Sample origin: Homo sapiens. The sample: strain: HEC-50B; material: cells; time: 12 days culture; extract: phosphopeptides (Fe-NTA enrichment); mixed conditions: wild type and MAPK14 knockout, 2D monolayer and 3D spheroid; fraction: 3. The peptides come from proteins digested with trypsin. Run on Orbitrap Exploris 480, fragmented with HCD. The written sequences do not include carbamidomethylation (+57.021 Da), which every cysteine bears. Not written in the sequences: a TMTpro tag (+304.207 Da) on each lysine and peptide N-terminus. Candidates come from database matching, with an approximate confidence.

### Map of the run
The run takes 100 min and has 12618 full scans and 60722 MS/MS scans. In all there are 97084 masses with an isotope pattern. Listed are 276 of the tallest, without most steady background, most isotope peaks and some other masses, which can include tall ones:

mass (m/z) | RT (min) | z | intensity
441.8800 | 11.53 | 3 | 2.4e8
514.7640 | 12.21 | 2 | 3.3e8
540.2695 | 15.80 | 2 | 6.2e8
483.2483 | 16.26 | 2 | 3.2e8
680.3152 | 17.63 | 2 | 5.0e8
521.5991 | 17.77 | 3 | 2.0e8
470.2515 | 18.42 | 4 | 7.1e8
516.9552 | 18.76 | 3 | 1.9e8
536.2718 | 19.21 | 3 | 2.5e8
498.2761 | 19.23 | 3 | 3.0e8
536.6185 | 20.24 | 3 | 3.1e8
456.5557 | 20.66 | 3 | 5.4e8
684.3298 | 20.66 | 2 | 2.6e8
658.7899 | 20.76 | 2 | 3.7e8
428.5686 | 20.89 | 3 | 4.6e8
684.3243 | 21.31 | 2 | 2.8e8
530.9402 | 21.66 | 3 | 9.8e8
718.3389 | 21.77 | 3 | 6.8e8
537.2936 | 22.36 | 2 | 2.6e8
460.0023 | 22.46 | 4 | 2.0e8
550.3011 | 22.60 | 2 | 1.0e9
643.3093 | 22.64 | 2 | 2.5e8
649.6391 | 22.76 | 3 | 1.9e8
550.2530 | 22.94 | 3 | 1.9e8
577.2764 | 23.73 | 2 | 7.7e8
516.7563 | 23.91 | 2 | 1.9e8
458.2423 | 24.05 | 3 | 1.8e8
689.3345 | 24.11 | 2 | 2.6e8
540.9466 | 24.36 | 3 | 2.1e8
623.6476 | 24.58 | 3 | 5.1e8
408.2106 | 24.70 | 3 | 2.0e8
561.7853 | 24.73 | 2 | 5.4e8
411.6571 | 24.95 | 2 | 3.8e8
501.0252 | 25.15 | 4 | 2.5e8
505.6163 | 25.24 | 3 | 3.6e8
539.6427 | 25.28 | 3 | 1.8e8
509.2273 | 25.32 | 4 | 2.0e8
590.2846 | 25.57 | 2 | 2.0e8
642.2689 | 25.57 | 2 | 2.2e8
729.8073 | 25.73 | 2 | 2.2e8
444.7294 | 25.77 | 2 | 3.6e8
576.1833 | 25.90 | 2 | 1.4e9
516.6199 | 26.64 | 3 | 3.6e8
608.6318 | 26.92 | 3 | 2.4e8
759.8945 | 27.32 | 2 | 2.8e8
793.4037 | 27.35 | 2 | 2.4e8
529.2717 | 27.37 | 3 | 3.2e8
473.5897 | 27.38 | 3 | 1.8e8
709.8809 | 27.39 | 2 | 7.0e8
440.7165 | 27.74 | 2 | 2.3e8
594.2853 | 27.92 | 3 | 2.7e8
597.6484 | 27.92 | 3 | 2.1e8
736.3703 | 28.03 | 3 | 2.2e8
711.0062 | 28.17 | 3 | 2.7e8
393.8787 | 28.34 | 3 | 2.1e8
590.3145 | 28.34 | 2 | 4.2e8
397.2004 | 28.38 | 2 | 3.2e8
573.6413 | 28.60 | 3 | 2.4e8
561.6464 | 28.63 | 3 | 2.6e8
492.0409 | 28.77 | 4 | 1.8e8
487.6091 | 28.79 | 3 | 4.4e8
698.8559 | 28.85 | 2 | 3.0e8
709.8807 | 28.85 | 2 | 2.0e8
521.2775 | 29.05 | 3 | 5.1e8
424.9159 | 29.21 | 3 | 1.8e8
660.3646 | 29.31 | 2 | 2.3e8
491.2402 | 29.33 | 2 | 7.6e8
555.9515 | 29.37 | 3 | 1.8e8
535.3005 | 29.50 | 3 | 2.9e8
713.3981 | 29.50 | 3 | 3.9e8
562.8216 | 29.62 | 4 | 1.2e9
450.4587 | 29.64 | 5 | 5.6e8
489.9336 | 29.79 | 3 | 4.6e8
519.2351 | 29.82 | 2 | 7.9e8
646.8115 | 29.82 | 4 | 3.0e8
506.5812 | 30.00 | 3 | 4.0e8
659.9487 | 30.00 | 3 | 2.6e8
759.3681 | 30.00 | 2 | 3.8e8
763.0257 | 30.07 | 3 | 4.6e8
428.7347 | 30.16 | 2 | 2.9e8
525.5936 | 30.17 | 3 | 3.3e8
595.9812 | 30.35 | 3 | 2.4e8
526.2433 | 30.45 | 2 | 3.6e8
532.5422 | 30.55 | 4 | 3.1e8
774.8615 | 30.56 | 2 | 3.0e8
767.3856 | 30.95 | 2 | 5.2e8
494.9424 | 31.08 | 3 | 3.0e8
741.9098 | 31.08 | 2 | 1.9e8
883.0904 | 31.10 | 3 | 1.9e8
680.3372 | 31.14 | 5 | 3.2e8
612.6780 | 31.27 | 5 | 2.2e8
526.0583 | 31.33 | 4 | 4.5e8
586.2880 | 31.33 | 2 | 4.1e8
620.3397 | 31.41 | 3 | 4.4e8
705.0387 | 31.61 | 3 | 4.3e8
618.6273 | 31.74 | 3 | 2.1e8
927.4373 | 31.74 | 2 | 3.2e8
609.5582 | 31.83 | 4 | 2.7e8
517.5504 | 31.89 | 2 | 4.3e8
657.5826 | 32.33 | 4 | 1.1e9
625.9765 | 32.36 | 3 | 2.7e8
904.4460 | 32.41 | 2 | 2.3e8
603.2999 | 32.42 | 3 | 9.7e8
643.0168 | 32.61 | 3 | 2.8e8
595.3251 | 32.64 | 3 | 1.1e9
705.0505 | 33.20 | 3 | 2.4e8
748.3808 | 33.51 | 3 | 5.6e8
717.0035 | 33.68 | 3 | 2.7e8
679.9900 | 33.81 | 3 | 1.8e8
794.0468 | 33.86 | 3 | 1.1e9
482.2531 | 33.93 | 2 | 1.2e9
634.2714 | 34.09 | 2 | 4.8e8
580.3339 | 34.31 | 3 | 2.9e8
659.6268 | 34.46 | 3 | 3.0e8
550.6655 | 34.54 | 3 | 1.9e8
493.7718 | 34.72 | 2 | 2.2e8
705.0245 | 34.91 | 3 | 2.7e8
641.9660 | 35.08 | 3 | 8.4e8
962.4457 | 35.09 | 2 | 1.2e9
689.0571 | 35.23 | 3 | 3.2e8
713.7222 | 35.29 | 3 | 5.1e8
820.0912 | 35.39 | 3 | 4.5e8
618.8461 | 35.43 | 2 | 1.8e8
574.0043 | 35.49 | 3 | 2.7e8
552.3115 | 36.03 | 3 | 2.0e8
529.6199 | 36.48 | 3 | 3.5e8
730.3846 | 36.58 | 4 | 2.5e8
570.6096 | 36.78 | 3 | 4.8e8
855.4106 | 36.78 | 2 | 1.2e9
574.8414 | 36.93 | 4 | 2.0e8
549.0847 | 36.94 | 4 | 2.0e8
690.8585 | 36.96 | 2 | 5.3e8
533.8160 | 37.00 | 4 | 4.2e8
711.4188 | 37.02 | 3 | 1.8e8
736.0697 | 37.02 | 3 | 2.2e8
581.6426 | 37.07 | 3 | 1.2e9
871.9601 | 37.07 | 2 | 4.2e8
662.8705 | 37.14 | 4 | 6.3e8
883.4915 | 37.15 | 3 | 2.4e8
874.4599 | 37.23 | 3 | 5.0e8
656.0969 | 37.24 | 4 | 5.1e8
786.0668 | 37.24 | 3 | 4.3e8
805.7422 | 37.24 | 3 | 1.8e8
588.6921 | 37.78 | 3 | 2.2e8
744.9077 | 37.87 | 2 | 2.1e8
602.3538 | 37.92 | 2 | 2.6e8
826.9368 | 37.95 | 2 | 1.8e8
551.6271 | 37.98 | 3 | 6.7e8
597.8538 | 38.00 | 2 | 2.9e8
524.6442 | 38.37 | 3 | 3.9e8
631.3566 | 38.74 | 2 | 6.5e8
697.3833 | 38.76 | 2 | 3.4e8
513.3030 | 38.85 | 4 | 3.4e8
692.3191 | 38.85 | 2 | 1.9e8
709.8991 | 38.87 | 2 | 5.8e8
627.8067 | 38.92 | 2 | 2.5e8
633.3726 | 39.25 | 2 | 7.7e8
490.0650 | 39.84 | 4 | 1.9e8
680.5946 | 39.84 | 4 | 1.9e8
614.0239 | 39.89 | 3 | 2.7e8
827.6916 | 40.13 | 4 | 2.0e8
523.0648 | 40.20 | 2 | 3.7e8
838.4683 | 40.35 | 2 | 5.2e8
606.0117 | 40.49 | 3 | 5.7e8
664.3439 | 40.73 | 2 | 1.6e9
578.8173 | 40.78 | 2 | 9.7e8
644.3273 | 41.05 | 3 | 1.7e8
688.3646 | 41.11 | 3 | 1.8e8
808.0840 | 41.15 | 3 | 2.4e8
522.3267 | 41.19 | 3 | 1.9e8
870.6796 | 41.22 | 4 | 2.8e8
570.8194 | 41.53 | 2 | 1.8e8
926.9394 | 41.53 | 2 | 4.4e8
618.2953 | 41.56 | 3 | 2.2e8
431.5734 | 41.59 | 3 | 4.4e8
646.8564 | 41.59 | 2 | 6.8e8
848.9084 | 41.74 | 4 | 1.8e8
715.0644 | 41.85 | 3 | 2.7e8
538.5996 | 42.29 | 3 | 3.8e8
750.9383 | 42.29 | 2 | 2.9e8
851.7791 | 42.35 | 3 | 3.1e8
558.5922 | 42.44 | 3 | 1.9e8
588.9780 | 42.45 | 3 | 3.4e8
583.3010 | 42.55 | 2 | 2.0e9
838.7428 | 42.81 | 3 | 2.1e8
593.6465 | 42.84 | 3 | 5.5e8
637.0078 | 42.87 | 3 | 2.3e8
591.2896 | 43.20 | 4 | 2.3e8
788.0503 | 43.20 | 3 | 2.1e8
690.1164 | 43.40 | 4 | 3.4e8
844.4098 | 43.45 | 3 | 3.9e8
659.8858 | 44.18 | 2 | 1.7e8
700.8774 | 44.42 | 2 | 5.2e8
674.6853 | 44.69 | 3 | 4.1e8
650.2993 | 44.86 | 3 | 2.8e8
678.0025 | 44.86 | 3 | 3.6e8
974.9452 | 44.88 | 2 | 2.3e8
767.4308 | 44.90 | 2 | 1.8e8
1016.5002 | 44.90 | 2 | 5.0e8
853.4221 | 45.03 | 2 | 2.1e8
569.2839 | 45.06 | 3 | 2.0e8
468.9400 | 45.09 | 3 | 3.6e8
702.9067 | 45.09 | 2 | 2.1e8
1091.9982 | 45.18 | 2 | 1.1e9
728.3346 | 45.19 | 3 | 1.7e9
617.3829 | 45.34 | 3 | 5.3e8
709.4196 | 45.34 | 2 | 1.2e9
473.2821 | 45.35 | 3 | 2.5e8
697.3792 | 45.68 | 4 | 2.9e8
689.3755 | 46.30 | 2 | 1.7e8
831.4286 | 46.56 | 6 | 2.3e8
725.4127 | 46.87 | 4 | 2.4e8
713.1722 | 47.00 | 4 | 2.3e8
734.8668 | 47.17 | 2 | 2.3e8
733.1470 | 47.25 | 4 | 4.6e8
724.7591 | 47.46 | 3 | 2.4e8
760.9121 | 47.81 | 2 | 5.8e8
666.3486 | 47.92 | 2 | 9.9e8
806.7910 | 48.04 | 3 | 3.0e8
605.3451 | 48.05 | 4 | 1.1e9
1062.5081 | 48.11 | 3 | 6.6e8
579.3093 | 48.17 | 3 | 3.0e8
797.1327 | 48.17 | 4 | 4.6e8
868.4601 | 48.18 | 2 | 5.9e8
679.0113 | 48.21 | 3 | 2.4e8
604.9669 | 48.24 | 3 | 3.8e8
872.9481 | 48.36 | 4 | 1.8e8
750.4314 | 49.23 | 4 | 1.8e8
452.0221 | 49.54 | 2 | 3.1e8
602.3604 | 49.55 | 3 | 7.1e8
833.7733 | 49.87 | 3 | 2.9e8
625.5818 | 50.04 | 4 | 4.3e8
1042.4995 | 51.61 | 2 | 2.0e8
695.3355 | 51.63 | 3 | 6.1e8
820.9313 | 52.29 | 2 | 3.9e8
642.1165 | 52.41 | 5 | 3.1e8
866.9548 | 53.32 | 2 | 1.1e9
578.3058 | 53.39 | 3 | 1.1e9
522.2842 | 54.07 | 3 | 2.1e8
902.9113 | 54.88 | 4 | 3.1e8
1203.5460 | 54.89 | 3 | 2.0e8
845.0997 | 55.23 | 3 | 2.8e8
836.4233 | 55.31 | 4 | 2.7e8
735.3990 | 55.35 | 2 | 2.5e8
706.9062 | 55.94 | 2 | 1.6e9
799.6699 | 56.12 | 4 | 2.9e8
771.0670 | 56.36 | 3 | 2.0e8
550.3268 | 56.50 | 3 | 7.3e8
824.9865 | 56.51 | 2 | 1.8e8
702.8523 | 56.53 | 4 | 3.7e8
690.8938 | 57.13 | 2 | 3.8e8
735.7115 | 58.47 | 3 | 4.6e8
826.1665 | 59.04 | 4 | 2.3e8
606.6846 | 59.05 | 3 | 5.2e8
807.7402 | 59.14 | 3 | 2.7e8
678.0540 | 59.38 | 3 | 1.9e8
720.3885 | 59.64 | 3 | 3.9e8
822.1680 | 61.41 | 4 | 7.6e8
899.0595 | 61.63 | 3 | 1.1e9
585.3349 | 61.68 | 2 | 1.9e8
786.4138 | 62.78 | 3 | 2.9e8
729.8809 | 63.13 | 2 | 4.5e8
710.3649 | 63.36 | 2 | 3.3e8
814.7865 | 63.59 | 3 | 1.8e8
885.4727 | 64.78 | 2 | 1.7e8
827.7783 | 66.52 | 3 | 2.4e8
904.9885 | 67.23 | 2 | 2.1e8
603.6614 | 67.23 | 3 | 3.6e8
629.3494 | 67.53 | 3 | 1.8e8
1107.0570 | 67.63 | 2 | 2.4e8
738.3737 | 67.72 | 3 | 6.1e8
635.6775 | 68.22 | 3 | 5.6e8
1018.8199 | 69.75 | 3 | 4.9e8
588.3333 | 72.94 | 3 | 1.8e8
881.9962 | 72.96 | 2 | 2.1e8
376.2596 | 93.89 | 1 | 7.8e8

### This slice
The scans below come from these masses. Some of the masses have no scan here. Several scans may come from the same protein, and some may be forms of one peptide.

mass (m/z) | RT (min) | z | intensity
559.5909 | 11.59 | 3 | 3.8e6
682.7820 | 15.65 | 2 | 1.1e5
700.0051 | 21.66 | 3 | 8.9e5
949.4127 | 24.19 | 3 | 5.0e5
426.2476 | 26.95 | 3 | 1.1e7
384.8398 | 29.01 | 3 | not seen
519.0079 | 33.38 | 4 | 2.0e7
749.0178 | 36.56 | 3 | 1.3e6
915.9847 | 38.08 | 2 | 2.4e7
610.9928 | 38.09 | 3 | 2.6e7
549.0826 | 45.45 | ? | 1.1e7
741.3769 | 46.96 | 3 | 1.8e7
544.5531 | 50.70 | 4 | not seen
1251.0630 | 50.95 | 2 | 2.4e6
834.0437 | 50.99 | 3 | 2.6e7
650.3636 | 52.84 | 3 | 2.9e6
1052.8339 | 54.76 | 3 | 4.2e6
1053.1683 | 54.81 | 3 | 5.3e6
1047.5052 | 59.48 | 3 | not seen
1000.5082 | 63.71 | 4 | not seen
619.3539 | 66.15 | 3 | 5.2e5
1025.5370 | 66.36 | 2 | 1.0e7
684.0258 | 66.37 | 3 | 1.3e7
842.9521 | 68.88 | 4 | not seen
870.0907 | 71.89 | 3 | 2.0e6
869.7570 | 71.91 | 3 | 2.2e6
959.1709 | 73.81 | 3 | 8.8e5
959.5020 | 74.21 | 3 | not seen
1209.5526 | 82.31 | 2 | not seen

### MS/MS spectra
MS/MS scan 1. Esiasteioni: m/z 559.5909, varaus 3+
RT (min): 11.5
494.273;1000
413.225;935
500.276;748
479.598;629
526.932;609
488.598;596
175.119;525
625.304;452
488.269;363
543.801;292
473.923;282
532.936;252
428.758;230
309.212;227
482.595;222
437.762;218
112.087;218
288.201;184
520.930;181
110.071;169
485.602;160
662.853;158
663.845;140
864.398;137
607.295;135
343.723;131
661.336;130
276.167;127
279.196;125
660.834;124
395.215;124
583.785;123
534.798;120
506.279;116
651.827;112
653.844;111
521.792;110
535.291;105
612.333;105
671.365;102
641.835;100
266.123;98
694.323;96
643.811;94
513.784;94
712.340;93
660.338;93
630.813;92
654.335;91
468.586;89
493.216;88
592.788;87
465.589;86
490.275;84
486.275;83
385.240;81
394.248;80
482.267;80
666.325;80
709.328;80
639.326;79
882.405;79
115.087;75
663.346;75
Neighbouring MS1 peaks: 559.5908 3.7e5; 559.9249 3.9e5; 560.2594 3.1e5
Top hit: RRS[Phospho]TS[Phospho]PDHTR, probability 0.80; or RRST[Phospho]S[Phospho]PDHTR, probability 0.10
The fragments leave the site open.
Protein: A-kinase anchor protein 17A (AKAP17A, Q02040)
Ion assignments, taking the likeliest candidate: y1 = 175.119, y2 = 276.167, y3 = 413.225, y5 = 625.304, b2^2 = 309.212, y3-18 = 395.215, y5-18 = 607.295, y6-98 = 694.323, b3-98^2 = 343.723, b4-98^2 = 394.248, b7-98^2 = 583.785, p-98^3 = 526.932, H immonium = 110.071, R-17 immonium = 112.087

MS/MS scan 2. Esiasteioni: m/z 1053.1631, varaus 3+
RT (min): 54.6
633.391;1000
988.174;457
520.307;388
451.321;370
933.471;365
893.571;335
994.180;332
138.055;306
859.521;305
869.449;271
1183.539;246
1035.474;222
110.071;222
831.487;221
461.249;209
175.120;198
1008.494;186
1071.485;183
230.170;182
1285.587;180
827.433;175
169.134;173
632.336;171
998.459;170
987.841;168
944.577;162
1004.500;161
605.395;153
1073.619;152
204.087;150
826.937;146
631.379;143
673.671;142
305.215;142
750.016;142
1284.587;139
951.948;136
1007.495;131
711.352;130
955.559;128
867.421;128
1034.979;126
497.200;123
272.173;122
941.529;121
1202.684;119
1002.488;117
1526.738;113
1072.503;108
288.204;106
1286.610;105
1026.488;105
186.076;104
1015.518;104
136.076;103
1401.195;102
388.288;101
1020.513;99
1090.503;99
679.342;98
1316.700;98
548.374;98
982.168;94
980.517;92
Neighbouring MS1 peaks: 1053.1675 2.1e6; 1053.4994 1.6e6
Top hit: SQLPTLEQDGGTQNPVSS[Phospho]PGM[Oxidation]SQELR via the M+1 peak, probability 0.35; or SQLPTLEQDGGT[Phospho]QN[Deamidated]PVSSPGM[Oxidation]SQELR, probability 0.25; or SQLPTLEQDGGT[Phospho]Q[Deamidated]NPVSSPGM[Oxidation]SQELR, probability 0.15; or SQLPTLEQDGGT[Phospho]QNPVSSPGM[Oxidation]SQELR via the M+1 peak, probability 0.10
Protein: Transcriptional coactivator YAP1 (YAP1, P46937)
Ion assignments, taking the likeliest candidate: y1 = 175.120, y2 = 288.204, y5 = 632.336, b2 = 520.307, b3 = 633.391, b5 = 831.487, b6 = 944.577, b7 = 1073.619, b9 = 1316.700, y8-64 = 869.449, a3 = 605.395, whole tag = 305.215

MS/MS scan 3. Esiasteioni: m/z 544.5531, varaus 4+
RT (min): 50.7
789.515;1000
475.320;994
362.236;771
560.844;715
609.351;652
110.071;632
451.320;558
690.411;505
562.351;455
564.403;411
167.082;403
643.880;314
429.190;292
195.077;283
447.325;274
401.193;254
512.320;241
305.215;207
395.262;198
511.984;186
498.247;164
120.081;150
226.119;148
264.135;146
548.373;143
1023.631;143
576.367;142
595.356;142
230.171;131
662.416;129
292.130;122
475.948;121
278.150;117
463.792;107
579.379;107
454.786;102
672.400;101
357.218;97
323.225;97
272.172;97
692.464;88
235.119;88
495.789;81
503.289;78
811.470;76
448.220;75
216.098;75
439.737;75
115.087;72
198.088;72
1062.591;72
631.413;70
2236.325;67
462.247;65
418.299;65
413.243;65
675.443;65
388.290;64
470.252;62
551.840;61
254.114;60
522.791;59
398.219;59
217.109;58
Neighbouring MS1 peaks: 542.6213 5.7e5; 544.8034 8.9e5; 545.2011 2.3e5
Top hit: GLSQTPS[Phospho]PPHPQLK, probability 0.99
Protein: Cortactin-binding protein 2 (CTTNBP2, Q8WZ74)
Ion assignments: y1 = 451.320, y2 = 564.403, y3 = 692.464, y4 = 789.515, y4^2 = 395.262, y5^2 = 463.792, y6 = 1023.631, y6^2 = 512.320, y7^2 = 560.844, y9^3 = 462.247, b1 = 362.236, b2 = 475.320, b3 = 562.351, b4 = 690.411, y3-17 = 675.443, y8-98^2 = 595.356, y9-98^2 = 643.880, b4-18 = 672.400, a2 = 447.325, a4 = 662.416, int(SQ-18) = 198.088, int(SQ) = 216.098, int(PQ) = 226.119, int(PH) = 235.119, H immonium = 110.071, whole tag = 305.215

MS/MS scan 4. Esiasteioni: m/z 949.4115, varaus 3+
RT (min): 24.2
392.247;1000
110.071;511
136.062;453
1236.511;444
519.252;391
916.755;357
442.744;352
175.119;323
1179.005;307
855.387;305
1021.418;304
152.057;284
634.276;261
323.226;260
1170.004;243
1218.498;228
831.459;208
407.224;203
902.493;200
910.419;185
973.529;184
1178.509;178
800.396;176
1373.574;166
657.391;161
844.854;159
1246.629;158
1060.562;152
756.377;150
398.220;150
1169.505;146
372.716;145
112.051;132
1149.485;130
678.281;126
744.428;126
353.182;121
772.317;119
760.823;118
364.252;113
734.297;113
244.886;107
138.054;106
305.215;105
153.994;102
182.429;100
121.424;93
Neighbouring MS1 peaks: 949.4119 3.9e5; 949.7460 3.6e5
Top hit: SPPASSAASADQHSQSGSSS[Phospho]DNTER via the M+1 peak, probability 0.30; or SPPASSAASADQHSQSGS[Phospho]SSDNTER via the M+1 peak, probability 0.30; or SPPASSAASADQHSQSGSS[Phospho]SDNTER via the M+1 peak, probability 0.25; or SPPASSAASADQHSQS[Phospho]GSSSDNTER via the M+1 peak, probability 0.15
The fragments leave the site open.
Protein: YY1-associated factor 2 (YAF2, Q8IY57)
Ion assignments, taking the likeliest candidate: y1 = 175.119, y4 = 519.252, y5 = 634.276, b1 = 392.247, b4 = 657.391, b5 = 744.428, b6 = 831.459, b7 = 902.493, b8 = 973.529, b9 = 1060.562, b11 = 1246.629, b13^2 = 756.377, y10-98 = 1021.418, y11-98 = 1149.485, y12-98 = 1236.511, y13-98 = 1373.574, y24-98^2 = 1178.509, y24-18^2 = 1218.498, a1 = 364.252, int(PPAS) = 353.182, H immonium = 110.071, whole tag = 305.215, y24-98^2 M+1 = 1179.005

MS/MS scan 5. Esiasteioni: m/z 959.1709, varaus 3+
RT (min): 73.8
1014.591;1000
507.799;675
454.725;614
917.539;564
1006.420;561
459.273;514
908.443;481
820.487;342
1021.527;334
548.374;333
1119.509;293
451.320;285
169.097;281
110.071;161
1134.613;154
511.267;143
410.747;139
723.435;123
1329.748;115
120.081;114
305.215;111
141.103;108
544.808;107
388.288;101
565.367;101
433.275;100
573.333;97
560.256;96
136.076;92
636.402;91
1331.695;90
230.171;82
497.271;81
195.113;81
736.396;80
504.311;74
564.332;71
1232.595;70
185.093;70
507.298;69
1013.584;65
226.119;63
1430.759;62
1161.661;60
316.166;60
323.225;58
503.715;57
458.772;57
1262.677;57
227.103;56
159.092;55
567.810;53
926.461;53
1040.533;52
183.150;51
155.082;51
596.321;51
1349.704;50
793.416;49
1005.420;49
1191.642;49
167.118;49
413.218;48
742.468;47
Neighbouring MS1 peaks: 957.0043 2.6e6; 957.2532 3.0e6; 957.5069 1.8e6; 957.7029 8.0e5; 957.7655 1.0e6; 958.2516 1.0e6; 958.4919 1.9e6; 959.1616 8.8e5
Top hit: QAS[Phospho]YGDLIGASVPAFPPPSANK, probability 0.99
Protein: Cortactin-binding protein 2 (CTTNBP2, Q8WZ74)
Ion assignments: y1 = 451.320, y2 = 565.367, y3 = 636.402, y4 = 723.435, y5 = 820.487, y5^2 = 410.747, y6 = 917.539, y6^2 = 459.273, y7 = 1014.591, y7^2 = 507.799, y8 = 1161.661, y10 = 1329.748, b1 = 433.275, b2 = 504.311, b6 = 1006.420, b7 = 1119.509, b8 = 1232.595, b3-98 = 573.333, b4-98 = 736.396, b5-98 = 793.416, b6-98 = 908.443, b7-98 = 1021.527, b8-98 = 1134.613, b9-98 = 1191.642, b10-98 = 1262.677, b11-98 = 1349.704, int(PA-28) = 141.103, int(PP-28) = 167.118, int(PA) = 169.097, int(PS) = 185.093, int(PP) = 195.113, int(PAF) = 316.166, int(PAFP) = 413.218, F immonium = 120.081, Y immonium = 136.076, whole tag = 305.215

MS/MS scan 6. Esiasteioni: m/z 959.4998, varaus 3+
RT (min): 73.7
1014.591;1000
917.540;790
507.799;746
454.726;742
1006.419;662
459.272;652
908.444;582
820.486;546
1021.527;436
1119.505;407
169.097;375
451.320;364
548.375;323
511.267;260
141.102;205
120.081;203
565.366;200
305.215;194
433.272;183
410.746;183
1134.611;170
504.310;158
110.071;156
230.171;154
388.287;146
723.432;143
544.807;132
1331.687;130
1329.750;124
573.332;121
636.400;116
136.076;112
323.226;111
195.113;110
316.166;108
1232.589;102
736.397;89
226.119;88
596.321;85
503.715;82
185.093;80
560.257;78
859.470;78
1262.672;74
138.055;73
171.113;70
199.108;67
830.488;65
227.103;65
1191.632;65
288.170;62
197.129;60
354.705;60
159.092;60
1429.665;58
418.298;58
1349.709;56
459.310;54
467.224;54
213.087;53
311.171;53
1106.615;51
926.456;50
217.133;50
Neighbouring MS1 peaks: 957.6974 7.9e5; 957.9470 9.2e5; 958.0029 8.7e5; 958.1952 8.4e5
Top hit: QAS[Phospho]YGDLIGASVPAFPPPSANK via the M+1 peak, probability 0.99
Protein: Cortactin-binding protein 2 (CTTNBP2, Q8WZ74)
Ion assignments: y1 = 451.320, y2 = 565.366, y3 = 636.400, y4 = 723.432, y5 = 820.486, y5^2 = 410.746, y6 = 917.540, y6^2 = 459.272, y7 = 1014.591, y7^2 = 507.799, y10 = 1329.750, b1 = 433.272, b2 = 504.310, b6 = 1006.419, b7 = 1119.505, b8 = 1232.589, b3-98 = 573.332, b4-98 = 736.397, b6-98 = 908.444, b7-98 = 1021.527, b8-98 = 1134.611, b9-98 = 1191.632, b10-98 = 1262.672, b11-98 = 1349.709, b11-18 = 1429.665, int(PA-28) = 141.102, int(PA) = 169.097, int(IG) = 171.113, int(PS) = 185.093, int(PP) = 195.113, int(VP) = 197.129, int(PAF) = 316.166, int(PPSAN) = 467.224, F immonium = 120.081, Y immonium = 136.076, whole tag = 305.215

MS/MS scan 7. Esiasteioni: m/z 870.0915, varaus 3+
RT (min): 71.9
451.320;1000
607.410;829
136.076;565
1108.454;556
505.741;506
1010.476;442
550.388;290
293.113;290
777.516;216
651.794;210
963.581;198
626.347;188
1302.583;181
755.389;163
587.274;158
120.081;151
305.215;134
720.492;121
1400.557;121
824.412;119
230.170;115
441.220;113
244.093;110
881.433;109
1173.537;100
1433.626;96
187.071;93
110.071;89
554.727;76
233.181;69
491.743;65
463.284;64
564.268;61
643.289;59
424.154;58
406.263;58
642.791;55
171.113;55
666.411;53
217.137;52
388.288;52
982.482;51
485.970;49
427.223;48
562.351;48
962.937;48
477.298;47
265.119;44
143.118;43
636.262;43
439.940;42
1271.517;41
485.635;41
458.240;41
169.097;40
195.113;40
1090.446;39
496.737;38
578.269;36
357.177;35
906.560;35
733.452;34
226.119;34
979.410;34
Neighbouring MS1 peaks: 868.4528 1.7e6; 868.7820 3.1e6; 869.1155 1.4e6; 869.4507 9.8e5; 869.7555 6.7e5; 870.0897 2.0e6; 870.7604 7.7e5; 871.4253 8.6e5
Top hit: TGYES[Phospho]GEYEMLGEGLGVK via the M+1 peak, probability 0.99
Protein: Dynactin subunit 2 (DCTN2, Q13561)
Ion assignments: y1 = 451.320, y2 = 550.388, y3 = 607.410, y4 = 720.492, y5 = 777.516, y6 = 906.560, y7 = 963.581, b1 = 406.263, b2 = 463.284, b3 = 626.347, b4 = 755.389, b6 = 979.410, b7 = 1108.454, b8 = 1271.517, b9 = 1400.557, b5-98 = 824.412, b6-98 = 881.433, b7-98 = 1010.476, b7-18 = 1090.446, b8-98 = 1173.537, b9-98 = 1302.583, b10-98 = 1433.626, int(LG-28) = 143.118, int(LG) = 171.113, int(GE) = 187.071, int(GEG) = 244.093, int(YE-28) = 265.119, int(YE) = 293.113, int(LGEG) = 357.177, int(YEM) = 424.154, Y immonium = 136.076, whole tag = 305.215

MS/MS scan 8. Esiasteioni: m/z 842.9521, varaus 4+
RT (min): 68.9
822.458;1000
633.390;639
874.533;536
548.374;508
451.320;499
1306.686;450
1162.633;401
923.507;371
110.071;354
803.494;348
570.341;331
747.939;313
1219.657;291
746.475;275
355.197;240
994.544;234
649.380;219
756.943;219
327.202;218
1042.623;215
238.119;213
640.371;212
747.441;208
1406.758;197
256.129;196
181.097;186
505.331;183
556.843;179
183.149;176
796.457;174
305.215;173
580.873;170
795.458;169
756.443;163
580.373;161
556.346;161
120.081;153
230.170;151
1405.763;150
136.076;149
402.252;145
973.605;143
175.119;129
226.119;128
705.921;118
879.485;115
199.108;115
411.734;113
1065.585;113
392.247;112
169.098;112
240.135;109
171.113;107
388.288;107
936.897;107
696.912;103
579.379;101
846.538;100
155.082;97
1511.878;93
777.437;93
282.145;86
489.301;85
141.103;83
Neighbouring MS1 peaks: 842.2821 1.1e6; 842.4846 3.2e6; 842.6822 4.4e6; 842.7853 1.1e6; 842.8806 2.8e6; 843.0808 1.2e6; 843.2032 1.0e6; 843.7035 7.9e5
Top hit: SLQLGAVS[Phospho]PGTLTPTGVVSGPAATPTAQHLR, probability 0.98
Protein: Transcriptional coactivator YAP1 (YAP1, P46937)
Ion assignments: y1 = 175.119, y7 = 822.458, y7^2 = 411.734, y8 = 923.507, y9 = 994.544, y10 = 1065.585, y11 = 1162.633, y12 = 1219.657, y13 = 1306.686, y14 = 1405.763, b1 = 392.247, b2 = 505.331, b3 = 633.390, b4 = 746.475, b5 = 803.494, b6 = 874.533, b7 = 973.605, b8-98 = 1042.623, b13-98 = 1511.878, a6 = 846.538, int(PA-28) = 141.103, int(PG) = 155.082, int(PA) = 169.098, int(LG) = 171.113, int(TP-18) = 181.097, int(TP) = 199.108, int(GPA) = 226.119, int(PGT-18) = 238.119, int(PAA) = 240.135, int(PGT) = 256.129, int(PTGV) = 355.197, H immonium = 110.071, whole tag = 305.215, y14 M+1 = 1406.758

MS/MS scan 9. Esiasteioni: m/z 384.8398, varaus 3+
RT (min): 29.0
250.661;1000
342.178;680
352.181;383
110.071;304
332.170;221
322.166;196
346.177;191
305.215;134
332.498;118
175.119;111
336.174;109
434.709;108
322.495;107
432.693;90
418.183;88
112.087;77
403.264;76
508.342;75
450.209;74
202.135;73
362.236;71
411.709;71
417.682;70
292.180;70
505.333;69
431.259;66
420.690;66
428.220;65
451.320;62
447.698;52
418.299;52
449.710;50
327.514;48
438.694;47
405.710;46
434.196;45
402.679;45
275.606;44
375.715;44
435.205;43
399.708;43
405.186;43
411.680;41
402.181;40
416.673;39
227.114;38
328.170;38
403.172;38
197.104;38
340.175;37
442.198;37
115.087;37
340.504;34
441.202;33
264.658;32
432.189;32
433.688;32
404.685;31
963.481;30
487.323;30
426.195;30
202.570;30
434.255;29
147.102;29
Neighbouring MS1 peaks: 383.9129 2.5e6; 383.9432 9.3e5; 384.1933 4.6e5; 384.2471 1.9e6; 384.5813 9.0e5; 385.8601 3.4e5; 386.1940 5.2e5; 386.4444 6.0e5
Top hit: unknown

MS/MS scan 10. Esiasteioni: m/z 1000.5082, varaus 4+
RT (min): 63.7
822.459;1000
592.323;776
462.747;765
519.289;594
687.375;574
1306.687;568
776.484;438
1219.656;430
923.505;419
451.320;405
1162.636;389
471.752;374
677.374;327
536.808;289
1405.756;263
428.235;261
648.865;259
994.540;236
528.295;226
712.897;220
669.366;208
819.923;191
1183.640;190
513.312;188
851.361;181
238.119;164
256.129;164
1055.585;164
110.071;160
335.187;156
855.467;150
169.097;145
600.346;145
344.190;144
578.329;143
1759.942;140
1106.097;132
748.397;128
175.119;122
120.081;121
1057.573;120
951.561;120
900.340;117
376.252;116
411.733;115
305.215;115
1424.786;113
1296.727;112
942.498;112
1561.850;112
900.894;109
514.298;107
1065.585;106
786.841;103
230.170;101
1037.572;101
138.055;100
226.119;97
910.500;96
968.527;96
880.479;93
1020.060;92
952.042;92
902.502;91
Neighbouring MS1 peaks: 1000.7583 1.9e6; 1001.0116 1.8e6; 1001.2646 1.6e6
Relative to scan 8, the neutral mass is about 630.22 Da heavier. Recurring here: scan 8's y7^2, y8, y9, y10, y11, y12, y13 and y14.
Top hit: AHSSPASLQLGAVS[Phospho]PGTLT[Phospho]PTGVVSGPAATPTAQHLR, probability 0.80; or AHSSPASLQLGAVS[Phospho]PGT[Phospho]LTPTGVVSGPAATPTAQHLR, probability 0.20
The fragments leave the site open.
Protein: Transcriptional coactivator YAP1 (YAP1, P46937)
Ion assignments, taking the likeliest candidate: y1 = 175.119, y7 = 822.459, y7^2 = 411.733, y8 = 923.505, y9 = 994.540, y10 = 1065.585, y11 = 1162.636, y12 = 1219.656, y13 = 1306.687, y14 = 1405.756, y16 = 1561.850, y18 = 1759.942, y18^2 = 880.479, b1 = 376.252, b2 = 513.312, b3 = 600.346, b4 = 687.375, b4^2 = 344.190, b6 = 855.467, b6^2 = 428.235, b7 = 942.498, b7^2 = 471.752, b8 = 1055.585, b8^2 = 528.295, b9 = 1183.640, b9^2 = 592.323, b10 = 1296.727, b10^2 = 648.865, b11^2 = 677.374, b12 = 1424.786, b12^2 = 712.897, y22-98^2 = 1057.573, y23-98^2 = 1106.097, b4-18 = 669.366, b4-18^2 = 335.187, b7-18^2 = 462.747, b8-18 = 1037.572, b8-18^2 = 519.289, int(PA) = 169.097, int(GPA) = 226.119, int(SPA-18) = 238.119, int(SPA) = 256.129, H immonium = 110.071, whole tag = 305.215

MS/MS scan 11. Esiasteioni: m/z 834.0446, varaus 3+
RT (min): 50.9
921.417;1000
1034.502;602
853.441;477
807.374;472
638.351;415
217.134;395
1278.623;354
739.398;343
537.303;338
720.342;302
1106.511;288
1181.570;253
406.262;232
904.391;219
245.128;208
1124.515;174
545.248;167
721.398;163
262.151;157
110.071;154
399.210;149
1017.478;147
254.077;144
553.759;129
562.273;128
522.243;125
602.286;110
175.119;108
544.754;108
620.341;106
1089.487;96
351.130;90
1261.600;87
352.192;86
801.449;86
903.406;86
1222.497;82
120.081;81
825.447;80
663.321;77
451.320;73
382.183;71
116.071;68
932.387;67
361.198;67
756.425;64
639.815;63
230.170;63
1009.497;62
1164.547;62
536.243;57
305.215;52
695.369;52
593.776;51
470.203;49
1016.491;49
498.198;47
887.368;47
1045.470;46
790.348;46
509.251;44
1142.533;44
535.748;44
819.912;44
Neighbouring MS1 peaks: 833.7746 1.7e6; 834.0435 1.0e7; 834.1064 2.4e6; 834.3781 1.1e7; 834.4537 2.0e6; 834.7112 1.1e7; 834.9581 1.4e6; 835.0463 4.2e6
Top hit: TMTTNSS[Phospho]DPFLNSGTYHSR, probability 0.55; or TMTTNS[Phospho]SDPFLNSGTYHSR, probability 0.40
The fragments leave the site open.
Protein: Transcriptional coactivator YAP1 (YAP1, P46937)
Ion assignments, taking the likeliest candidate: y1 = 175.119, y2 = 262.151, y3 = 399.210, y4 = 562.273, y5 = 663.321, y6 = 720.342, y7 = 807.374, y8 = 921.417, y9 = 1034.502, y10 = 1181.570, y11 = 1278.623, y11^2 = 639.815, b1 = 406.262, b2 = 537.303, b3 = 638.351, b4 = 739.398, b5 = 853.441, b8 = 1222.497, y3-17 = 382.183, y4-17 = 545.248, y7-17 = 790.348, y8-18 = 903.406, y8-17 = 904.391, y9-18 = 1016.491, y9-17 = 1017.478, y10-17 = 1164.547, y11-17 = 1261.600, b3-18 = 620.341, b7-98 = 1009.497, b8-98 = 1124.515, a5 = 825.447, int(PF-28) = 217.134, int(PF) = 245.128, H immonium = 110.071, F immonium = 120.081, whole tag = 305.215

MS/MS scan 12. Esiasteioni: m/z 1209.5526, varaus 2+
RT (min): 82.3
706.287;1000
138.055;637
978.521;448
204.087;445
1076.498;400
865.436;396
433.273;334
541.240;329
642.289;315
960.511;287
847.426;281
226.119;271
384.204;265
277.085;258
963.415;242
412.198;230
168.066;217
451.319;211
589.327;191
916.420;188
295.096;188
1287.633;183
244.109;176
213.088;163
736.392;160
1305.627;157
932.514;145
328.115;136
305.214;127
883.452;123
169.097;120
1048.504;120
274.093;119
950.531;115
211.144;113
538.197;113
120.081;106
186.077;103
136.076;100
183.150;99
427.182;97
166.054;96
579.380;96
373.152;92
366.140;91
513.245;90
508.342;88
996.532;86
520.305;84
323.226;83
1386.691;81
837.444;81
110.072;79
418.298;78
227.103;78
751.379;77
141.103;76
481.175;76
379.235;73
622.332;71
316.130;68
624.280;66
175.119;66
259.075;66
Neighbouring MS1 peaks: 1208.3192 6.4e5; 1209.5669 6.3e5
Top hit: QSS[Phospho]FEIPDDVPLPAGWEM[Oxidation], probability 0.98
Protein: Transcriptional coactivator YAP1 (YAP1, P46937)
Ion assignments: y1 = 166.054, y2 = 295.096, y3 = 481.175, y4 = 538.197, y6 = 706.287, y8 = 916.420, b1 = 433.273, b2 = 520.305, b5 = 963.415, b6 = 1076.498, y2-18 = 277.085, y6-64 = 642.289, b3-98 = 589.327, b4-98 = 736.392, b5-98 = 865.436, b6-98 = 978.521, b9-98 = 1305.627, a6 = 1048.504, int(PAG) = 226.119, int(PDD) = 328.115, int(GWE) = 373.152, int(PLPA) = 379.235, int(PAGW) = 412.198, int(PDDV) = 427.182, int(PAGWE) = 541.240, int(PLPAGW) = 622.332, F immonium = 120.081, whole tag = 305.214

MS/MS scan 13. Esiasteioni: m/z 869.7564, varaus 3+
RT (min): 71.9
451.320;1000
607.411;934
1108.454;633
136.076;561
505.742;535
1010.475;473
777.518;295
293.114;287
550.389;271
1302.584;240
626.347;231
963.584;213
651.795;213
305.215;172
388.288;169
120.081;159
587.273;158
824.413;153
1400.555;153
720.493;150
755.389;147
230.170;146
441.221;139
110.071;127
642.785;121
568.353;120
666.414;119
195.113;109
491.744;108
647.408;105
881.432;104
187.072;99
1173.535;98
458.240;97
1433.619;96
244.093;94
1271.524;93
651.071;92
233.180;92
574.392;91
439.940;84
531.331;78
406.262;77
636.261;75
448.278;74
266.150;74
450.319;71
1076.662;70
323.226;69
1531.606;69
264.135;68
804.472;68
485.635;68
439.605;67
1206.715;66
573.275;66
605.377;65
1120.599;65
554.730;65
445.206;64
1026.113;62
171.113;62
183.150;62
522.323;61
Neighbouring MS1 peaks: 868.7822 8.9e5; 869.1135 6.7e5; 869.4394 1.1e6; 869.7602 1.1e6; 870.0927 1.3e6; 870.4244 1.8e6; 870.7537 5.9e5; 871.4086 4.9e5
Top hit: TGYES[Phospho]GEYEMLGEGLGVK, probability 0.99
Protein: Dynactin subunit 2 (DCTN2, Q13561)
Ion assignments: y1 = 451.320, y2 = 550.389, y3 = 607.411, y4 = 720.493, y5 = 777.518, y7 = 963.584, y8 = 1076.662, b1 = 406.262, b3 = 626.347, b4 = 755.389, b7 = 1108.454, b8 = 1271.524, b9 = 1400.555, b10 = 1531.606, b5-98 = 824.413, b6-98 = 881.432, b7-98 = 1010.475, b8-98 = 1173.535, b9-98 = 1302.584, b10-98 = 1433.619, int(LG) = 171.113, int(GE) = 187.072, int(GEG) = 244.093, int(YE) = 293.114, Y immonium = 136.076, whole tag = 305.215

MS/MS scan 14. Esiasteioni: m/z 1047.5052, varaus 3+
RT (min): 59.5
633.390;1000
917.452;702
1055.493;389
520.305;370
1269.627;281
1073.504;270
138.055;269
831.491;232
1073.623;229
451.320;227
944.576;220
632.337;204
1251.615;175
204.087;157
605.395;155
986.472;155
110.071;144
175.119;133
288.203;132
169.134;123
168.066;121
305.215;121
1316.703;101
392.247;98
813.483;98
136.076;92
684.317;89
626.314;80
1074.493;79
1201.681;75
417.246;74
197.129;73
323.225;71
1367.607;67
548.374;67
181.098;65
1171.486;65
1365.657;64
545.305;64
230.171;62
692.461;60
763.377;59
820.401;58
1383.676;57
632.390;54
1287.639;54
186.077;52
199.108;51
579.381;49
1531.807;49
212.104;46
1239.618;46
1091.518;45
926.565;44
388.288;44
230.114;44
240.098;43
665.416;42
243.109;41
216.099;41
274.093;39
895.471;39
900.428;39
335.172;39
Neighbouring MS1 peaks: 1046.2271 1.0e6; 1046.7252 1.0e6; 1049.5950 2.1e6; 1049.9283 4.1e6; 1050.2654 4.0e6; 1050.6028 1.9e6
Top hit: SQLPTLEQDGGTQNPVSS[Phospho]PGMSQELR, probability 0.95
Protein: Transcriptional coactivator YAP1 (YAP1, P46937)
Ion assignments: y1 = 175.119, y2 = 288.203, y3 = 417.246, y4 = 545.305, y5 = 632.337, y6 = 763.377, y7 = 820.401, y8 = 917.452, y10 = 1171.486, y12 = 1367.607, b1 = 392.247, b2 = 520.305, b3 = 633.390, b5 = 831.491, b6 = 944.576, b7 = 1073.623, b8 = 1201.681, b9 = 1316.703, b12 = 1531.807, y8-17 = 900.428, y9-98 = 986.472, y10-98 = 1073.504, y12-98 = 1269.627, y13-98 = 1383.676, b5-18 = 813.483, b6-18 = 926.565, a3 = 605.395, int(PV-28) = 169.134, int(PT-18) = 181.098, int(PV) = 197.129, int(PT) = 199.108, int(NP) = 212.104, int(SQ) = 216.099, int(TQ) = 230.114, int(QN) = 243.109, int(PTLEQD) = 684.317, whole tag = 305.215

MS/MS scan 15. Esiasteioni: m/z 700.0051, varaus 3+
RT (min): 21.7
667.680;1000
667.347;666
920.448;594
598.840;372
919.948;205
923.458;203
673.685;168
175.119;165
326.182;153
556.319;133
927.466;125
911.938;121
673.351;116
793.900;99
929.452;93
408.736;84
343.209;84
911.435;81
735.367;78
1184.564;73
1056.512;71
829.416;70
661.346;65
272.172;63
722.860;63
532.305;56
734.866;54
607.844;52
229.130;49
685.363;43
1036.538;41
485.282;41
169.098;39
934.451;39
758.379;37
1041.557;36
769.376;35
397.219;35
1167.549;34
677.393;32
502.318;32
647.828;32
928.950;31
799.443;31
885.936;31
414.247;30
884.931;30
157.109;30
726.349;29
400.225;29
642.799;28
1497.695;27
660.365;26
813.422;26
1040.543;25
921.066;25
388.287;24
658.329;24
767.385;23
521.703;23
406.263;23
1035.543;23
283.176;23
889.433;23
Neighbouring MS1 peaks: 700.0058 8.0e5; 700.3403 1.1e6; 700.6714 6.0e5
Top hit: TGS[Phospho]QRQEGGQEAAAPAR, probability 0.98
Protein: DNA-binding protein SMUBP-2 (IGHMBP2, P38935)
Ion assignments: y1 = 175.119, y3 = 343.209, y4 = 414.247, y5 = 485.282, y6 = 556.319, y7 = 685.363, y8 = 813.422, y10 = 927.466, y11 = 1056.512, y12 = 1184.564, y14^2 = 734.866, b1 = 406.263, y1-18 = 157.109, y2-17 = 229.130, y3-17 = 326.182, y4-17 = 397.219, y12-17 = 1167.549, y14-17^2 = 726.349, y15-98^2 = 769.376, b3-98 = 532.305, b4-98 = 660.365, b5-98^2 = 408.736, b11-98^2 = 722.860, b12-98^2 = 758.379, b13-98^2 = 793.900, b14-98^2 = 829.416, p-98^3 = 667.347, p-98^3 M+1 = 667.680, y14^2 M+1 = 735.367

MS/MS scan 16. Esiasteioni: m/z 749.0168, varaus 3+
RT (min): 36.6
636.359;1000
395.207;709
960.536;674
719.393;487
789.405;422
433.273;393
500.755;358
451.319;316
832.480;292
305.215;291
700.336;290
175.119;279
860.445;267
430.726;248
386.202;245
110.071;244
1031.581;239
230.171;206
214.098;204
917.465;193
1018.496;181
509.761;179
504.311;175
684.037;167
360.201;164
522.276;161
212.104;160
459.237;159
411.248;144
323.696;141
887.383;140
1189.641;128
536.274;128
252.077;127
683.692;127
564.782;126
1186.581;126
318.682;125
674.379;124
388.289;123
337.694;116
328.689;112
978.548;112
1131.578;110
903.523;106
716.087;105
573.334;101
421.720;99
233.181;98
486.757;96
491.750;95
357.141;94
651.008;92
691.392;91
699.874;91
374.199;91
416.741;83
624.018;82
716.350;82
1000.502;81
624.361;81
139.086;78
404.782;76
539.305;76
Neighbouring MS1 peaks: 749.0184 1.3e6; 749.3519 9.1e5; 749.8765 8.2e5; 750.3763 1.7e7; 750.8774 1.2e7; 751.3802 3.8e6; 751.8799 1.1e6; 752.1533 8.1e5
Top hit: QAS[Phospho]TDAGTAGALT[Phospho]PQHVR, probability 0.75; or QAST[Phospho]DAGTAGALT[Phospho]PQHVR, probability 0.20
The fragments leave the site open.
Protein: Transcriptional coactivator YAP1 (YAP1, P46937)
Ion assignments, taking the likeliest candidate: y1 = 175.119, y3 = 411.248, y4 = 539.305, y5 = 636.359, y5^2 = 318.682, b1 = 433.273, b2 = 504.311, b5 = 887.383, y4-17 = 522.276, y6-98 = 719.393, y6-98^2 = 360.201, y7-98 = 832.480, y7-98^2 = 416.741, y8-98 = 903.523, y9-98 = 960.536, y10-98 = 1031.581, y12-98 = 1189.641, b3-98 = 573.334, b4-98 = 674.379, b5-98 = 789.405, b6-98 = 860.445, b7-98 = 917.465, H immonium = 110.071, whole tag = 305.215

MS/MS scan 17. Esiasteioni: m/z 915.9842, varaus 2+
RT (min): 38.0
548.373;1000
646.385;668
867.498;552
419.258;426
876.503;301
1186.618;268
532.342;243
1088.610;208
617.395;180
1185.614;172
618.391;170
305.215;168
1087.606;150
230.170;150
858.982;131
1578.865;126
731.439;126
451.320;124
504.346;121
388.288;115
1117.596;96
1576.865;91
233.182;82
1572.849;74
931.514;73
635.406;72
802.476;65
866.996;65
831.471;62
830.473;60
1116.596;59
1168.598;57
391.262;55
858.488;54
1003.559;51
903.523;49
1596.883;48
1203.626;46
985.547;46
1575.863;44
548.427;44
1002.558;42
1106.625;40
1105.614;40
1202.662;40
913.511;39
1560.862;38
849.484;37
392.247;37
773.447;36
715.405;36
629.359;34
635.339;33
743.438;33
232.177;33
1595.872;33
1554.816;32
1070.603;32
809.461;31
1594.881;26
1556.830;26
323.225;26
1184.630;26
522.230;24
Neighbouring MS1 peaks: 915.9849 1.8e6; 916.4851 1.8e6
Top hit: NINPSTANS[Phospho]PK, probability 0.99
Protein: Transcriptional coactivator YAP1 (YAP1, P46937)
Ion assignments: y1 = 451.320, y2 = 548.373, b1 = 419.258, b2 = 532.342, b3 = 646.385, b4 = 743.438, b5 = 830.473, b6 = 931.514, b7 = 1002.558, b8 = 1116.596, y3-98 = 617.395, y4-98 = 731.439, y5-98 = 802.476, y6-98 = 903.523, y8-98 = 1087.606, b3-17 = 629.359, b6-18 = 913.511, b9-98 = 1185.614, a1 = 391.262, a2 = 504.346, a3 = 618.391, a8 = 1088.610, p-98^2 = 866.996, whole tag = 305.215, b5 M+1 = 831.471, b7 M+1 = 1003.559

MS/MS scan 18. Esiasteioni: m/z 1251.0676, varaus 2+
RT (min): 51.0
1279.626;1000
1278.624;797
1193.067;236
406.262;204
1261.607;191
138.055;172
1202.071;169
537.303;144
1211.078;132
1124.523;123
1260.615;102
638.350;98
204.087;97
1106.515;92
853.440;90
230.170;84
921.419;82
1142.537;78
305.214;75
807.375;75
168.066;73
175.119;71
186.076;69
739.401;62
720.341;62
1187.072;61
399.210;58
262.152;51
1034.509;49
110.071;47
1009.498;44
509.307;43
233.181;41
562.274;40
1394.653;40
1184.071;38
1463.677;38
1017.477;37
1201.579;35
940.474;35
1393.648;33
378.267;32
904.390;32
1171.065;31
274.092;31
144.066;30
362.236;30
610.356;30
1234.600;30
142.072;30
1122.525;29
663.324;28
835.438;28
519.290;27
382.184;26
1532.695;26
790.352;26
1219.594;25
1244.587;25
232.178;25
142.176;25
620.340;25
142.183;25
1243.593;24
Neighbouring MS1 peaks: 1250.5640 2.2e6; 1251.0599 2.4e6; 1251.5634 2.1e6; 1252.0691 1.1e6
Top hit: TMTTNSS[Phospho]DPFLNSGTYHSR via the M+1 peak, probability 0.95
Protein: Transcriptional coactivator YAP1 (YAP1, P46937)
Ion assignments: y1 = 175.119, y2 = 262.152, y3 = 399.210, y4 = 562.274, y5 = 663.324, y6 = 720.341, y7 = 807.375, y8 = 921.419, y9 = 1034.509, y11 = 1278.624, y12 = 1393.648, b1 = 406.262, b2 = 537.303, b3 = 638.350, b4 = 739.401, b5 = 853.440, b6 = 940.474, y3-17 = 382.184, y7-17 = 790.352, y8-17 = 904.390, y9-17 = 1017.477, y11-18 = 1260.615, y11-17 = 1261.607, b2-18 = 519.290, b3-18 = 620.340, b5-18 = 835.438, b7-98 = 1009.498, b8-98 = 1124.523, a1 = 378.267, a2 = 509.307, a3 = 610.356, p-98^2 = 1201.579, H immonium = 110.071, whole tag = 305.214, p-98^2 M+1 = 1202.071, y11 M+1 = 1279.626, y12 M+1 = 1394.653

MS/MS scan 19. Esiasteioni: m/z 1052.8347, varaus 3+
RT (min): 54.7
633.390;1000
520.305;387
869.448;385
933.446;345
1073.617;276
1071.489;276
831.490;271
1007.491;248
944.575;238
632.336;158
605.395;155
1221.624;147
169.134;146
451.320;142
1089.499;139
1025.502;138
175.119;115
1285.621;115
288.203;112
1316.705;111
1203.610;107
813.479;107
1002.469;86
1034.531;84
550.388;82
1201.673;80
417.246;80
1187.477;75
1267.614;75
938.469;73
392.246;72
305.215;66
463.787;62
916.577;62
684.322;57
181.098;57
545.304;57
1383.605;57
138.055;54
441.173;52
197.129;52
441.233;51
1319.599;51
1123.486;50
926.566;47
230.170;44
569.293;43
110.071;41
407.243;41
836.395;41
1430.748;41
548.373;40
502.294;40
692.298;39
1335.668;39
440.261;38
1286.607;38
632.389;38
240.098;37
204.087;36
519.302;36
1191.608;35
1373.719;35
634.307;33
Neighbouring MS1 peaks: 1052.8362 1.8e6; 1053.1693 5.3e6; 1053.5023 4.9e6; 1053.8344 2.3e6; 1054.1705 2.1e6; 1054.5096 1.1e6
Against scan 14, this peptide measures about 15.99 Da heavier. The peaks in common include that scan's b7, b8, b9, y1, y2, y3, y4 and y5. Moved by the same mass: scan 14's y7 to 836.395, y8 to 933.446, y10 to 1187.477, y12 to 1383.605.
Top hit: SQLPTLEQDGGTQNPVSS[Phospho]PGM[Oxidation]SQELR, probability 0.95
Protein: Transcriptional coactivator YAP1 (YAP1, P46937)
Ion assignments: y1 = 175.119, y2 = 288.203, y3 = 417.246, y4 = 545.304, y5 = 632.336, y7 = 836.395, y8 = 933.446, y10 = 1187.477, y12 = 1383.605, y12^2 = 692.298, b1 = 392.246, b2 = 520.305, b3 = 633.390, b5 = 831.490, b6 = 944.575, b7 = 1073.617, b8 = 1201.673, b9 = 1316.705, b10 = 1373.719, b11 = 1430.748, y8-64 = 869.448, y9-98 = 1002.469, y10-98 = 1089.499, y10-64 = 1123.486, y12-98 = 1285.621, y12-64 = 1319.599, b2-18 = 502.294, b5-18 = 813.479, b6-18 = 926.566, a3 = 605.395, a6 = 916.577, int(PV-28) = 169.134, int(PV) = 197.129, int(PTLE) = 441.233, int(PTLEQ) = 569.293, int(PTLEQD) = 684.322, whole tag = 305.215

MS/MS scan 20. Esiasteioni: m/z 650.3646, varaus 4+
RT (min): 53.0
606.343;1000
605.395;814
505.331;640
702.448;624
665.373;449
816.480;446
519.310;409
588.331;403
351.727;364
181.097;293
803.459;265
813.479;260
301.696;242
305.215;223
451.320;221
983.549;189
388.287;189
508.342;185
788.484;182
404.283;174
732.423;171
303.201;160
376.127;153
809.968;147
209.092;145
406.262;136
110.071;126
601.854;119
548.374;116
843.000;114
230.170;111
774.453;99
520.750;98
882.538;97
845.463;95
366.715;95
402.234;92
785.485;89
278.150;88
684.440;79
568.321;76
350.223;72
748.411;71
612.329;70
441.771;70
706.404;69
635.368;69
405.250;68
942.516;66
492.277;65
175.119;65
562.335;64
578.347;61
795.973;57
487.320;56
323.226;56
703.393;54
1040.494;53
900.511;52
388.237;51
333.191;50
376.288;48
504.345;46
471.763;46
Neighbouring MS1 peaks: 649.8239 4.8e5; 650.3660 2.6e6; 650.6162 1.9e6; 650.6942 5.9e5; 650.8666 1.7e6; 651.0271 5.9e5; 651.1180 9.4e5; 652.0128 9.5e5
Top hit: VDSPLPSDKAPT[Phospho]PPGK, probability 0.99
Protein: Transmembrane protein 115 (TMEM115, Q12893)
Ion assignments: y1 = 451.320, y2 = 508.342, y3 = 605.395, y3^2 = 303.201, y4 = 702.448, y4^2 = 351.727, b1 = 404.283, b2 = 519.310, b3 = 606.343, b4 = 703.393, b5 = 816.480, b9^2 = 774.453, b10^2 = 809.968, y4-18 = 684.440, y5-98 = 785.485, y6-98 = 882.538, y6-98^2 = 441.771, y11-98^2 = 843.000, b3-18 = 588.331, a1 = 376.288, a3 = 578.347, a5 = 788.484, int(PT[Phospho]P) = 376.127, int(KA) = 504.345, int(SDK) = 635.368, int(SDKA) = 706.404, int(PSDK) = 732.423, int(PSDKA) = 803.459, int(PSDKAP) = 900.511, whole tag = 305.215

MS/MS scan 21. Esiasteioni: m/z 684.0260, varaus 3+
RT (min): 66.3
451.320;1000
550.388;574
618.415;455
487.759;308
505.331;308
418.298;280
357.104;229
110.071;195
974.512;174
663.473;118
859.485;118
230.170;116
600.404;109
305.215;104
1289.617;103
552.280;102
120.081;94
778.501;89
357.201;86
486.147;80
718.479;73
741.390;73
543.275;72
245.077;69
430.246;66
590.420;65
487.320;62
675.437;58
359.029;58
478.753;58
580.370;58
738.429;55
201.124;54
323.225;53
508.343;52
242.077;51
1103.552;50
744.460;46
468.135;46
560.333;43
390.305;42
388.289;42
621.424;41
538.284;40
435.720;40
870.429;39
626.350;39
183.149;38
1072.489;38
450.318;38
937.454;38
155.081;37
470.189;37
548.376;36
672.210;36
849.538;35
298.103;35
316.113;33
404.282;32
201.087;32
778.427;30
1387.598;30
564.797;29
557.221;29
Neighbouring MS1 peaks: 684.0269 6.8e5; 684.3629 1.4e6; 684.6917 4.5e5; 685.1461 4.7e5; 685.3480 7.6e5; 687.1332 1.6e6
Top hit: LSLGS[Phospho]DDEADLVK, probability 0.99
Protein: Cortactin-binding protein 2 (CTTNBP2, Q8WZ74)
Ion assignments: y1 = 451.320, y2 = 550.388, y3 = 663.473, y4 = 778.501, y5 = 849.538, b1 = 418.298, b2 = 505.331, b3 = 618.415, b4 = 675.437, b7 = 1072.489, b10 = 1387.598, b2-18 = 487.320, b3-18 = 600.404, b5-98 = 744.460, b6-98 = 859.485, b7-98 = 974.512, b8-98 = 1103.552, b10-98 = 1289.617, a1 = 390.305, a3 = 590.420, int(EA) = 201.087, int(SL) = 201.124, int(DE) = 245.077, int(DEA-18) = 298.103, int(DEA) = 316.113, whole tag = 305.215

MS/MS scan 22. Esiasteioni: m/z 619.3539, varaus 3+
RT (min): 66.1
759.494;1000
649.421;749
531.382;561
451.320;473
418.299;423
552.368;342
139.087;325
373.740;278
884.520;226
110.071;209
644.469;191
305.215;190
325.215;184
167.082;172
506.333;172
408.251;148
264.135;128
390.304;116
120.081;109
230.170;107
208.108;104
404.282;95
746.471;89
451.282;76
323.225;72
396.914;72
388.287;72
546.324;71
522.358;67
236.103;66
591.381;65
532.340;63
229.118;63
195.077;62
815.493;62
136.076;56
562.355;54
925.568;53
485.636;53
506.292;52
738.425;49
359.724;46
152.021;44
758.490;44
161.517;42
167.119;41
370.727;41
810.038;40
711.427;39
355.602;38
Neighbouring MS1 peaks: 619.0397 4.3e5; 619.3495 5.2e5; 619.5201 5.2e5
Top hit: LLLDPSS[Phospho]PPTK, probability 0.95
Protein: Ragulator complex protein LAMTOR1 (LAMTOR1, Q6IAA8)
Ion assignments: y1 = 451.320, y2 = 552.368, y3 = 649.421, y3^2 = 325.215, y4 = 746.471, y4^2 = 373.740, b1 = 418.299, b2 = 531.382, b3 = 644.469, b4 = 759.494, y5-98 = 815.493, y5-98^2 = 408.251, b6-18 = 925.568, a1 = 390.304, int(LD) = 229.118, whole tag = 305.215

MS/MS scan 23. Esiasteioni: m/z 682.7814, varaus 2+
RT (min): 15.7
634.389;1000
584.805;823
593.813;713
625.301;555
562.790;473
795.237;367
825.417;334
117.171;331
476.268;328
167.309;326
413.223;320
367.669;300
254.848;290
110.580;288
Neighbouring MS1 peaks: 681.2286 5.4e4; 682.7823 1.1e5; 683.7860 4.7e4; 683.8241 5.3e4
Top hit: S[Phospho]TS[Phospho]PDHTR, probability 0.70; or ST[Phospho]S[Phospho]PDHTR, probability 0.15
The fragments leave the site open.
Protein: A-kinase anchor protein 17A (AKAP17A, Q02040)
Ion assignments, taking the likeliest candidate: y3 = 413.223, y5 = 625.301

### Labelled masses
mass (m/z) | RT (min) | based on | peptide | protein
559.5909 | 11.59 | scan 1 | RRS[Phospho]TS[Phospho]PDHTR (site uncertain) | AKAP17A
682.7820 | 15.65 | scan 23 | S[Phospho]TS[Phospho]PDHTR (site uncertain) | AKAP17A
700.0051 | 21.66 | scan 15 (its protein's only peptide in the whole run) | TGS[Phospho]QRQEGGQEAAAPAR | IGHMBP2 (rests on one peptide)
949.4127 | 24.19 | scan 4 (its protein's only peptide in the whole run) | SPPASSAASADQHSQSGSSS[Phospho]DNTER via the M+1 peak (site uncertain) | YAF2 (rests on one peptide)
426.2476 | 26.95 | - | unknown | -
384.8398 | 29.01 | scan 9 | unknown | -
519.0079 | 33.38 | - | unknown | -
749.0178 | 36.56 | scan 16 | QAS[Phospho]TDAGTAGALT[Phospho]PQHVR (site uncertain) | YAP1
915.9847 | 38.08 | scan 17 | NINPSTANS[Phospho]PK | YAP1
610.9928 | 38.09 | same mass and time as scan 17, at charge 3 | NINPSTANS[Phospho]PK | YAP1
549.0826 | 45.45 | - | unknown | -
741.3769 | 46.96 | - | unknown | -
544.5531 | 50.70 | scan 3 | GLSQTPS[Phospho]PPHPQLK | CTTNBP2
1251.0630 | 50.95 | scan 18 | TMTTNSS[Phospho]DPFLNSGTYHSR via the M+1 peak | YAP1
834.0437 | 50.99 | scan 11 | TMTTNSS[Phospho]DPFLNSGTYHSR (site uncertain) | YAP1
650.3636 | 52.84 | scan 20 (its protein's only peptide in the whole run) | VDSPLPSDKAPT[Phospho]PPGK | TMEM115 (rests on one peptide)
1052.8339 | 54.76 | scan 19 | SQLPTLEQDGGTQNPVSS[Phospho]PGM[Oxidation]SQELR | YAP1
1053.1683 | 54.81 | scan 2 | SQLPTLEQDGGTQNPVSS[Phospho]PGM[Oxidation]SQELR via the M+1 peak (modification uncertain) | YAP1
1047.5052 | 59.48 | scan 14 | SQLPTLEQDGGTQNPVSS[Phospho]PGMSQELR | YAP1
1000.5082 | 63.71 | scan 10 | AHSSPASLQLGAVS[Phospho]PGTLT[Phospho]PTGVVSGPAATPTAQHLR (site uncertain) | YAP1
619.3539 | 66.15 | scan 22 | LLLDPSS[Phospho]PPTK | LAMTOR1
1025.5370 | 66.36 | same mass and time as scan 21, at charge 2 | LSLGS[Phospho]DDEADLVK | CTTNBP2
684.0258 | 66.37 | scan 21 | LSLGS[Phospho]DDEADLVK | CTTNBP2
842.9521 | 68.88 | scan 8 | SLQLGAVS[Phospho]PGTLTPTGVVSGPAATPTAQHLR | YAP1
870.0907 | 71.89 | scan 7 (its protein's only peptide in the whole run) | TGYES[Phospho]GEYEMLGEGLGVK via the M+1 peak | DCTN2 (rests on one peptide)
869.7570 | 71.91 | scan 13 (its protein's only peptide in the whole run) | TGYES[Phospho]GEYEMLGEGLGVK | DCTN2 (rests on one peptide)
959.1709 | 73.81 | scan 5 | QAS[Phospho]YGDLIGASVPAFPPPSANK | CTTNBP2
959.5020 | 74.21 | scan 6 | QAS[Phospho]YGDLIGASVPAFPPPSANK via the M+1 peak | CTTNBP2
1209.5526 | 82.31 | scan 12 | QSS[Phospho]FEIPDDVPLPAGWEM[Oxidation] | YAP1

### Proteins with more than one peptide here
- Scans 1 and 23: 2 peptides of A-kinase anchor protein 17A (AKAP17A, Q02040). These scans cover residues 636-645 of its 695 residues.
- Scans 2, 8, 10, 11, 12, 14, 16, 17, 18 and 19: 7 peptides of Transcriptional coactivator YAP1 (YAP1, P46937). These scans cover residues 107-179, 332-342 and 350-394 of its 504 residues.
- Scans 3, 5, 6 and 21: 3 peptides of Cortactin-binding protein 2 (CTTNBP2, Q8WZ74). These scans cover residues 359-380, 551-564 and 1520-1532 of its 1663 residues.